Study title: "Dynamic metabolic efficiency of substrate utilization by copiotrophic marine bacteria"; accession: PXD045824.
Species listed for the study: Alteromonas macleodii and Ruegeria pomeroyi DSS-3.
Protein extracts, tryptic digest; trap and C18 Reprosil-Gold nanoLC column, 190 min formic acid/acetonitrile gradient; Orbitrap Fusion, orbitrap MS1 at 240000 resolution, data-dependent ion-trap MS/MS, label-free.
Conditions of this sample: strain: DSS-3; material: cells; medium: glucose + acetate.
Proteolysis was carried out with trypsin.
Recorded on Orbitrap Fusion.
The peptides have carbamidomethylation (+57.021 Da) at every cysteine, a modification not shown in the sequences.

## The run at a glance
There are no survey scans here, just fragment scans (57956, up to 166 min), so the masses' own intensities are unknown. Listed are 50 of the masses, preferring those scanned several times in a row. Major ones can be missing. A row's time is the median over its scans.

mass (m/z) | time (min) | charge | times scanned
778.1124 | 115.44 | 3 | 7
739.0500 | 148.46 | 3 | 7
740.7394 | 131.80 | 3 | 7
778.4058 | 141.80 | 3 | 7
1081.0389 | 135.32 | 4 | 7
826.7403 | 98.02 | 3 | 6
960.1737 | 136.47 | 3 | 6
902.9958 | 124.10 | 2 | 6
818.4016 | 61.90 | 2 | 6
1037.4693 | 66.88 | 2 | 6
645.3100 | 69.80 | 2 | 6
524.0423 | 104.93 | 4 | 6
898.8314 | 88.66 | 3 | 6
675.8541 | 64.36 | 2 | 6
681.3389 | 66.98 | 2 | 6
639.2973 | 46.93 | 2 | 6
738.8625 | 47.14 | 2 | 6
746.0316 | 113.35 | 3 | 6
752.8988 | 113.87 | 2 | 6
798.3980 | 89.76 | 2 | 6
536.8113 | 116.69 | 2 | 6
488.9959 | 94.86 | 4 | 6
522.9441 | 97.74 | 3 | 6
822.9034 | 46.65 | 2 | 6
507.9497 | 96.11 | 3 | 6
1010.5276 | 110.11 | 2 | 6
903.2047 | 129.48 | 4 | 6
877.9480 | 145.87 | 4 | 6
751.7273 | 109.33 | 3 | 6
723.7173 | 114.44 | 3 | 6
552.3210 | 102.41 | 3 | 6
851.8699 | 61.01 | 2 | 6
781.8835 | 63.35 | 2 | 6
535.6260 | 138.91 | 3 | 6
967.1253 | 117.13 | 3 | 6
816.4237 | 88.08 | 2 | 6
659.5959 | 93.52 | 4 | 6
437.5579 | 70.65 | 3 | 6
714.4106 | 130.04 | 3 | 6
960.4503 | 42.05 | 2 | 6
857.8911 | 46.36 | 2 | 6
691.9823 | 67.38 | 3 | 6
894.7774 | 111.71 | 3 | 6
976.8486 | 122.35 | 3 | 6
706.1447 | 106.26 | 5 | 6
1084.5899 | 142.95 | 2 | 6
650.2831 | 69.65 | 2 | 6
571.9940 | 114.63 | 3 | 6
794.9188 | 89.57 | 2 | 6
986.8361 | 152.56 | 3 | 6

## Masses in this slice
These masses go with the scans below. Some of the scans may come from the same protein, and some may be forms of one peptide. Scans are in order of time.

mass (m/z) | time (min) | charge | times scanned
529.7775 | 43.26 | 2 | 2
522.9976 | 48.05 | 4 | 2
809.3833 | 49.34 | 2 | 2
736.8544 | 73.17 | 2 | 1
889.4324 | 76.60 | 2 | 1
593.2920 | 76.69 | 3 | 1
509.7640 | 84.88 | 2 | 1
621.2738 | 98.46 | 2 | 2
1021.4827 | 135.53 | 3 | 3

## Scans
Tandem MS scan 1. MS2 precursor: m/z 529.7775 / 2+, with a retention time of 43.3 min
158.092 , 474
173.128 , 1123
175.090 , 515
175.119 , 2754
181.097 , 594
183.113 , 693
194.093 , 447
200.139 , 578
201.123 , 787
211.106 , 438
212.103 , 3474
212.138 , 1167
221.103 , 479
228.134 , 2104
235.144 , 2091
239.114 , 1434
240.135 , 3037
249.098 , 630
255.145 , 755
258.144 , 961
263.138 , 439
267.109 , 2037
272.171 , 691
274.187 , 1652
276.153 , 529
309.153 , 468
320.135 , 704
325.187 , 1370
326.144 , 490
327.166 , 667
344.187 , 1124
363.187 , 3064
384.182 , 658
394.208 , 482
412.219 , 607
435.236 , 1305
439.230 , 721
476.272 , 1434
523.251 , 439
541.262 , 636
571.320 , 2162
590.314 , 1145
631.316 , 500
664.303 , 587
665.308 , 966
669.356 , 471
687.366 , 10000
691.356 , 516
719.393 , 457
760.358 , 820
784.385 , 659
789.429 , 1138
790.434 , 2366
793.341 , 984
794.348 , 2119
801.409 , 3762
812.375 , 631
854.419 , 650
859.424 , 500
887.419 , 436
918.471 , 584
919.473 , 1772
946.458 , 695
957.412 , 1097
Top hit: GSINPNISEK
Posterior probability: 0.99
Could also be: none found
Fragment annotation: 276.153 = y2, 363.187 = y3, 476.272 = y4, 590.314 = y5, 687.366 = y6, 344.187 = y6^2+, 801.409 = y7, 258.144 = b3, 669.356 = y6-18, 784.385 = y7-17, 240.135 = b3-18, 325.187 = int(INP), 326.144 = int(NPN), 412.219 = int(SINP), 439.230 = int(INPN), 541.262 = int(PNISE)

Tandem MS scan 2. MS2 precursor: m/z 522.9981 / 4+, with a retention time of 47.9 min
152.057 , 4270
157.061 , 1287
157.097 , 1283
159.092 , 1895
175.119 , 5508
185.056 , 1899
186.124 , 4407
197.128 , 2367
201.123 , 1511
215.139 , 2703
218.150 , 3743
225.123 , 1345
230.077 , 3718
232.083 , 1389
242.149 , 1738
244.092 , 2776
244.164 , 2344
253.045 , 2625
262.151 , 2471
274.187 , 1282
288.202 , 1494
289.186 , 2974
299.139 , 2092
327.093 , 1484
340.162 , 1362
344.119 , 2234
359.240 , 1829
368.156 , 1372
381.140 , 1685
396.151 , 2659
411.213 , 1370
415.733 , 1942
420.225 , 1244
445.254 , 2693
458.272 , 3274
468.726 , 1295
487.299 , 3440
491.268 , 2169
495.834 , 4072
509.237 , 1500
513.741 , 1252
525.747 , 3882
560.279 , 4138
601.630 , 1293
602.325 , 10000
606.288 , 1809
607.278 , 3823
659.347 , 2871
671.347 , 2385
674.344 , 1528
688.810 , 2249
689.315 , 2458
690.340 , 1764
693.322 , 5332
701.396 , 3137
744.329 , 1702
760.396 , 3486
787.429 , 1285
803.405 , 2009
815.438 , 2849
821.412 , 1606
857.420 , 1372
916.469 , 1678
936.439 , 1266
Top hit: NGDGKIQYYNDKSDAMAAK
Posterior probability: 0.99
Could also be: none found
Fragment annotation: 218.150 = y2, 289.186 = y3, 420.225 = y4, 491.268 = y5, 606.288 = y6, 693.322 = y7, 821.412 = y8, 411.213 = y8^2+, 936.439 = y9, 468.726 = y9^2+, 525.747 = y10^2+, 607.278 = y11^2+, 688.810 = y12^2+, 601.630 = y16^3+, 344.119 = b4, 201.123 = y2-17, 803.405 = y8-18, 744.329 = y13-17^2+, 327.093 = b4-17, 230.077 = int(GDG), 689.315 = y12^2+ iso1

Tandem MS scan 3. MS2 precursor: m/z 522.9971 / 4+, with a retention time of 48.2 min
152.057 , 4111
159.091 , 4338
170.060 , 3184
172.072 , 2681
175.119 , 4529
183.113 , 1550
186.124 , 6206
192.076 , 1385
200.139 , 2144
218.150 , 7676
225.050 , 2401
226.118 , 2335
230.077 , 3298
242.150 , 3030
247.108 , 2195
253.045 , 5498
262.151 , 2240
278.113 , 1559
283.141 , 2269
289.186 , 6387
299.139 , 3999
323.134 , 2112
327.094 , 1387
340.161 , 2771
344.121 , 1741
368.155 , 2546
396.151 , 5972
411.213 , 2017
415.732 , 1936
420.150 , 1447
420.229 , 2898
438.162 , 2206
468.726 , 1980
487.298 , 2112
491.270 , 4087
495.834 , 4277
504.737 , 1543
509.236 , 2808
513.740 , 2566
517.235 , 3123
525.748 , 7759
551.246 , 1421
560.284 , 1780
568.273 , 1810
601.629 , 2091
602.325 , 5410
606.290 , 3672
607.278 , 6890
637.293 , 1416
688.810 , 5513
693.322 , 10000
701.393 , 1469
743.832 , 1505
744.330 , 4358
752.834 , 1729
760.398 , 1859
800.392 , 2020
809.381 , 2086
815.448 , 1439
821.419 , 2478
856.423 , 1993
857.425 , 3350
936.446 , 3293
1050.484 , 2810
Same precursor as scan 2 and at about the same time. Recurring here: that scan's y8, y8^2+, y9, y9^2+, y10^2+, y11^2+, y12^2+ and y16^3+.
Top hit: NGDGKIQYYNDKSDAMAAK
Posterior probability: 0.99
Could also be: none found
Fragment annotation: 218.150 = y2, 289.186 = y3, 420.229 = y4, 606.290 = y6, 693.322 = y7, 821.419 = y8, 411.213 = y8^2+, 936.446 = y9, 468.726 = y9^2+, 1050.484 = y10, 525.748 = y10^2+, 607.278 = y11^2+, 688.810 = y12^2+, 752.834 = y13^2+, 809.381 = y14^2+, 601.629 = y16^3+, 172.072 = b2, 344.121 = b4, 200.139 = y2-18, 517.235 = y10-17^2+, 743.832 = y13-18^2+, 744.330 = y13-17^2+, 327.094 = b4-17, 568.273 = b6-17, 186.124 = int(GK), 230.077 = int(ND), 242.150 = int(IQ), 278.113 = int(YN)

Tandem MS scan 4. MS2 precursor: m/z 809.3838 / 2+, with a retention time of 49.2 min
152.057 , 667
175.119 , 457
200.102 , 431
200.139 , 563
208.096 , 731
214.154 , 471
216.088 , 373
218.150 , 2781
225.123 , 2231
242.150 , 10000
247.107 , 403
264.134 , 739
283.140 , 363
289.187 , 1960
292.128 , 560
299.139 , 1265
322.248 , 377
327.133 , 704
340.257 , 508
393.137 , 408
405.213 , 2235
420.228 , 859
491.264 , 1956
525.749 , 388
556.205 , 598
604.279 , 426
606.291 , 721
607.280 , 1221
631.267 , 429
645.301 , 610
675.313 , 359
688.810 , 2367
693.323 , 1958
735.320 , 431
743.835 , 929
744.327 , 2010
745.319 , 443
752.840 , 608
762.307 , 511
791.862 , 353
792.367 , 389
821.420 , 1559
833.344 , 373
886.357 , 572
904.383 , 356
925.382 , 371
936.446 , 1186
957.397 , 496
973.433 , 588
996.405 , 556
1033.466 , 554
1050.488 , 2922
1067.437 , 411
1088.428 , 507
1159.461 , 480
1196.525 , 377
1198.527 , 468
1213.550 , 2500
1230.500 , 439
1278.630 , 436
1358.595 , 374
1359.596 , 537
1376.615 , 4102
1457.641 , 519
Against scan 3, the neutral mass is about 471.21 Da lighter. Recurring here: that scan's y7, y8, y9, y10, y10^2+, y11^2+, y12^2+ and y13^2+.
Top hit: IQYYNDKSDAMAAK
Posterior probability: 0.99
Could also be: none found
Fragment annotation: 218.150 = y2, 289.187 = y3, 420.228 = y4, 491.264 = y5, 606.291 = y6, 693.323 = y7, 821.420 = y8, 936.446 = y9, 1050.488 = y10, 525.749 = y10^2+, 1213.550 = y11, 607.280 = y11^2+, 1376.615 = y12, 688.810 = y12^2+, 752.840 = y13^2+, 242.150 = b2, 405.213 = b3, 1198.527 = b10, 200.139 = y2-18, 675.313 = y7-18, 1033.466 = y10-17, 1196.525 = y11-17, 1358.595 = y12-18, 1359.596 = y12-17, 743.835 = y13-18^2+, 744.327 = y13-17^2+, 225.123 = b2-17, 214.154 = a2, 264.134 = int(QY-28), 292.128 = int(QY), 299.139 = int(YY-28), 327.133 = int(YY), 393.137 = int(YND), 556.205 = int(YYND)

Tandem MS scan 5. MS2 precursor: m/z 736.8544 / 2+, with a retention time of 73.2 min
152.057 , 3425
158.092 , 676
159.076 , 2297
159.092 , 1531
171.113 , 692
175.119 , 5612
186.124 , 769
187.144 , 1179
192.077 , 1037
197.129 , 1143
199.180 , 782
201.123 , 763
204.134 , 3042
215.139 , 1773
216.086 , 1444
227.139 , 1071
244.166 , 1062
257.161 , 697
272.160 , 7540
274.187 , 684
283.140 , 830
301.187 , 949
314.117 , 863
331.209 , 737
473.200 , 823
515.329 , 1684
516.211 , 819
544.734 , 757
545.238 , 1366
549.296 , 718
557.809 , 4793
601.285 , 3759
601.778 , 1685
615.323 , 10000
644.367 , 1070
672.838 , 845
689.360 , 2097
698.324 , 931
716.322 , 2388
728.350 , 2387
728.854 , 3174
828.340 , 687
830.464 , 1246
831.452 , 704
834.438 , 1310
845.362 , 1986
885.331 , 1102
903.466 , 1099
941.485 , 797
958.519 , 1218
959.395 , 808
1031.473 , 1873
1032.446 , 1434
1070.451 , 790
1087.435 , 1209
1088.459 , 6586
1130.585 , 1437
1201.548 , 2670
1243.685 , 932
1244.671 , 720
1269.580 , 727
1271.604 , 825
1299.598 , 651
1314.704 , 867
Top hit: TGLLGWEDKN[Ammonia-loss]GDGK
Posterior probability: 0.70
Could also be: none found
Fragment annotation: 204.134 = y2, 473.200 = y5, 716.322 = y7, 845.362 = y8, 1088.459 = y10, 544.734 = y10^2+, 1201.548 = y11, 159.076 = b2, 272.160 = b3, 1269.580 = b12, 186.124 = y2-18, 828.340 = y8-17, 1070.451 = y10-18, 244.166 = a3, 728.350 = parent-17^2+, 283.140 = int(KN[Ammonia-loss]G), 159.092 = immonium W, 728.854 = parent-17^2+ iso1

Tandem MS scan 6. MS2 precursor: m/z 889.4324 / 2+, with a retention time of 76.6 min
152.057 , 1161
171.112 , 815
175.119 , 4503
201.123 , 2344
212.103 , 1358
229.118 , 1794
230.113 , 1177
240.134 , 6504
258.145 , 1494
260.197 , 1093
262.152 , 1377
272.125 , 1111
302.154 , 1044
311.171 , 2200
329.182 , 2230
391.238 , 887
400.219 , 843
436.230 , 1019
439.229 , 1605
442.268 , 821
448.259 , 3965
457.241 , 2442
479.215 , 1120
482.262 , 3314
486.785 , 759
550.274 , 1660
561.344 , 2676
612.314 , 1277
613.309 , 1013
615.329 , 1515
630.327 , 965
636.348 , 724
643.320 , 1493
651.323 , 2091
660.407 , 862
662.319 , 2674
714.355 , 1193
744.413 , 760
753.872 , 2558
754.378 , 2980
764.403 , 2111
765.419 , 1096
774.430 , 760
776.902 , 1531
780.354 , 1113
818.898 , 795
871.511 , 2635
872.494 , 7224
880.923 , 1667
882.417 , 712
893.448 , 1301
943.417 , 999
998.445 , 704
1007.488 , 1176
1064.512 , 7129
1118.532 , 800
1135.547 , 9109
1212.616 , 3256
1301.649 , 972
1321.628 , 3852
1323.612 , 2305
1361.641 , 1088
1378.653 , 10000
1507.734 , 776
Top hit: AAEKGWAGNELTNFNR
Posterior probability: 0.99
Could also be: none found
Fragment annotation: 175.119 = y1, 436.230 = y3, 550.274 = y4, 651.323 = y5, 764.403 = y6, 893.448 = y7, 1007.488 = y8, 1064.512 = y9, 1135.547 = y10, 1321.628 = y11, 1378.653 = y12, 753.872 = y13^2+, 272.125 = b3, 400.219 = b4, 457.241 = b5, 643.320 = b6, 714.355 = b7, 1118.532 = y10-17, 439.229 = b5-18, 615.329 = a6, 880.923 = parent-17^2+, 240.134 = int(EK-18), 258.145 = int(EK), 311.171 = int(AEK-18), 329.182 = int(AEK), 754.378 = y13^2+ iso1

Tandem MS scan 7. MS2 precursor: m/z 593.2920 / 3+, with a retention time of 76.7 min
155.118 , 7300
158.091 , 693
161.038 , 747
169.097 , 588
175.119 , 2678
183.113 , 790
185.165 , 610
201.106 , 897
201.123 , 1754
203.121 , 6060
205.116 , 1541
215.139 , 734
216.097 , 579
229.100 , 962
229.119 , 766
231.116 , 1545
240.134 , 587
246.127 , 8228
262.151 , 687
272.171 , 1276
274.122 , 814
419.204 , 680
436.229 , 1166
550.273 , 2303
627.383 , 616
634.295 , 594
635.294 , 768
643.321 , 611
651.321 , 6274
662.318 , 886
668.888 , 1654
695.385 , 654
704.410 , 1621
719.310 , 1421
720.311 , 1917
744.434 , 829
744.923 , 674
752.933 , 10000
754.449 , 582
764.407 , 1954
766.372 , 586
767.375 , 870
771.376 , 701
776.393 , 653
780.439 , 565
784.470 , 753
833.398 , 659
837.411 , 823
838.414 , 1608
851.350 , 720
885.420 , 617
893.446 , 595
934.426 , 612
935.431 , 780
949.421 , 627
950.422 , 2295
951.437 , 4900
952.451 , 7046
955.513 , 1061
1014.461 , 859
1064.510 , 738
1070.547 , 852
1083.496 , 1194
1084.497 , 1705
The same neutral mass as scan 6, at another charge and at about the same time. The peaks in common include scan 6's b6, y1, y3, y4, y5, y6, y7 and y9.
Top hit: AAEKGWAGNELTNFNR
Posterior probability: 0.99
Could also be: none found
Fragment annotation: 175.119 = y1, 436.229 = y3, 550.273 = y4, 651.321 = y5, 764.407 = y6, 893.446 = y7, 1064.510 = y9, 643.321 = b6, 771.376 = b8, 885.420 = b9, 1014.461 = b10, 158.091 = y1-17, 419.204 = y3-17, 634.295 = y5-17

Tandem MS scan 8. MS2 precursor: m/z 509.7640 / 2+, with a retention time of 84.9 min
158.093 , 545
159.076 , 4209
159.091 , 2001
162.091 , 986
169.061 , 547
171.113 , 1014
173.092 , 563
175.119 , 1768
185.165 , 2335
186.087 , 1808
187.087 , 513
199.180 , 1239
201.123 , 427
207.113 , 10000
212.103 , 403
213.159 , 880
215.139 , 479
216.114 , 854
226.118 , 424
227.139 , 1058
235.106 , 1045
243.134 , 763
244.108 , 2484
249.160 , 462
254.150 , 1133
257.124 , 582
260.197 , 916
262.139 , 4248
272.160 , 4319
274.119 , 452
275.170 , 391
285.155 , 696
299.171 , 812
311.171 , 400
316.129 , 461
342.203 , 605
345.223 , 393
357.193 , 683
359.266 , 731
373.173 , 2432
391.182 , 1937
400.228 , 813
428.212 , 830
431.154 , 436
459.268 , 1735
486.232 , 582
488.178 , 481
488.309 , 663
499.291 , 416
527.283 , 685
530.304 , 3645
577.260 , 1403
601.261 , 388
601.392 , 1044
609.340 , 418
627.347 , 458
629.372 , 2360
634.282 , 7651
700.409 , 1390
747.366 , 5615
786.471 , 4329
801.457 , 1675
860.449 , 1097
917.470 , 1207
Top hit: TGLLGWEDK
Posterior probability: 0.99
Could also be: none found
Fragment annotation: 262.139 = y2, 391.182 = y3, 577.260 = y4, 634.282 = y5, 747.366 = y6, 860.449 = y7, 917.470 = y8, 159.076 = b2, 272.160 = b3, 373.173 = y3-18, 254.150 = b3-18, 357.193 = int(LGW), 431.154 = int(WED), 486.232 = int(LGWE), 488.178 = int(GWED), 159.091 = immonium W

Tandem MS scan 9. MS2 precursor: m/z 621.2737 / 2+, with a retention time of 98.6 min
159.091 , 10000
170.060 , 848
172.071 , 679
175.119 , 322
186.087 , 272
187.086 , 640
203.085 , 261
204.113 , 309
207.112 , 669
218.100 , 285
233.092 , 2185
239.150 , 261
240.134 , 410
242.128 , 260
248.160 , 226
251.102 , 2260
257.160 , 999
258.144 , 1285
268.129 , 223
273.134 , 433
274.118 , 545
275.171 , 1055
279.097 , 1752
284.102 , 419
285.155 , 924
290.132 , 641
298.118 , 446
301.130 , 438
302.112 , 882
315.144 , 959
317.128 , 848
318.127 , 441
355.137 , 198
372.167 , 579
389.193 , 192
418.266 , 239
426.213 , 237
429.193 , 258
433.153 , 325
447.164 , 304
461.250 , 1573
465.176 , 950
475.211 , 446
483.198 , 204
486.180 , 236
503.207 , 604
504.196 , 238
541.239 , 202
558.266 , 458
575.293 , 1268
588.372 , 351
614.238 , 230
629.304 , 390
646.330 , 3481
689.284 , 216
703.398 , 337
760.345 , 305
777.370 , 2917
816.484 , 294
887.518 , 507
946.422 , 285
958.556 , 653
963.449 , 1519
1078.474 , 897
Top hit: YDWMANWQK
Posterior probability: 0.99
Could also be: none found
Fragment annotation: 275.171 = y2, 461.250 = y3, 575.293 = y4, 646.330 = y5, 777.370 = y6, 389.193 = y6^2+, 963.449 = y7, 1078.474 = y8, 279.097 = b2, 465.176 = b3, 257.160 = y2-18, 258.144 = y2-17, 558.266 = y4-17, 629.304 = y5-17, 760.345 = y6-17, 946.422 = y7-17, 447.164 = b3-18, 251.102 = a2, 186.087 = int(AN), 203.085 = int(MA), 273.134 = int(NW-28), 274.118 = int(DW-28), 290.132 = int(WM-28), 301.130 = int(NW), 302.112 = int(DW), 315.144 = int(WQ), 317.128 = int(MAN), 318.127 = int(WM), 372.167 = int(ANW), 433.153 = int(DWM), 503.207 = int(WMAN), 159.091 = immonium W

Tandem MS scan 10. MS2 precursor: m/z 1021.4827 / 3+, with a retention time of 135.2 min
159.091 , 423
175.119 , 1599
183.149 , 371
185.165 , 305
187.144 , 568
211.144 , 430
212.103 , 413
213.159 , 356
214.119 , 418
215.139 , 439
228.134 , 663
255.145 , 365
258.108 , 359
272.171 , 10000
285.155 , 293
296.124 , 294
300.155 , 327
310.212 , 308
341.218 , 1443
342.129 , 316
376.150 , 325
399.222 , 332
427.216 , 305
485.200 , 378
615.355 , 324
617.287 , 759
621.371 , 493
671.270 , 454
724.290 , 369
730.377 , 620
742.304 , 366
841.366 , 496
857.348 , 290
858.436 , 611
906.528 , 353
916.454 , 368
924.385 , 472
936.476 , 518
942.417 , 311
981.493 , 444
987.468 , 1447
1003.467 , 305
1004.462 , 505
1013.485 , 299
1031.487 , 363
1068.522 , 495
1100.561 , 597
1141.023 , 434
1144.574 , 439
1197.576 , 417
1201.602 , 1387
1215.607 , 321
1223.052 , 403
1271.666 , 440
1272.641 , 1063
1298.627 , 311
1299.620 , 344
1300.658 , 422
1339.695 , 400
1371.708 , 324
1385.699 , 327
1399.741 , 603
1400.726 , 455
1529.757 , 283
Top hit: LNITDMFWPNGTDGEAVTIEQIETDPR
Posterior probability: 0.90
Could also be: none found
Fragment annotation: 175.119 = y1, 272.171 = y2, 617.287 = y5, 730.377 = y6, 858.436 = y7, 987.468 = y8, 1100.561 = y9, 1201.602 = y10, 1371.708 = y12, 228.134 = b2, 341.218 = b3, 255.145 = y2-17, 1003.467 = b8-18, 1004.462 = b8-17, 187.144 = int(IT-28), 212.103 = int(PN), 215.139 = int(IT), 258.108 = int(EQ), 300.155 = int(EAV), 485.200 = int(PNGTD), 159.091 = immonium W

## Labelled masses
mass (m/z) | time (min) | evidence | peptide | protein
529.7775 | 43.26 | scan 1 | GSINPNISEK | Sodium/solute symporter family protein (Q5LSF8)
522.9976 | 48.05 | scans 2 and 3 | NGDGKIQYYNDKSDAMAAK | Sodium/solute symporter family protein (Q5LSF8)
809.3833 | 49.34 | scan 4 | IQYYNDKSDAMAAK | Sodium/solute symporter family protein (Q5LSF8)
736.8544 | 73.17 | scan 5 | TGLLGWEDKN[Ammonia-loss]GDGK (uncertain) | Sodium/solute symporter family protein (Q5LSF8), if the peptide is right
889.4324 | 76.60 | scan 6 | AAEKGWAGNELTNFNR | Sodium/solute symporter family protein (Q5LSF8)
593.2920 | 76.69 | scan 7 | AAEKGWAGNELTNFNR | Sodium/solute symporter family protein (Q5LSF8)
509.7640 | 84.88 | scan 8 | TGLLGWEDK | Sodium/solute symporter family protein (Q5LSF8)
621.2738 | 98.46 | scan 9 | YDWMANWQK | Sodium/solute symporter family protein (Q5LSF8)
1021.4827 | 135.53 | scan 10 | LNITDMFWPNGTDGEAVTIEQIETDPR | Sodium/solute symporter family protein (Q5LSF8)

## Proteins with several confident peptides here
- Scans 1, 2, 3, 4, 6, 7, 8, 9 and 10: 7 peptides of Sodium/solute symporter family protein (SPO1810, Q5LSF8). These scans cover residues 304-383 and 434-443 of its 594 residues. Scan 5 may belong here too.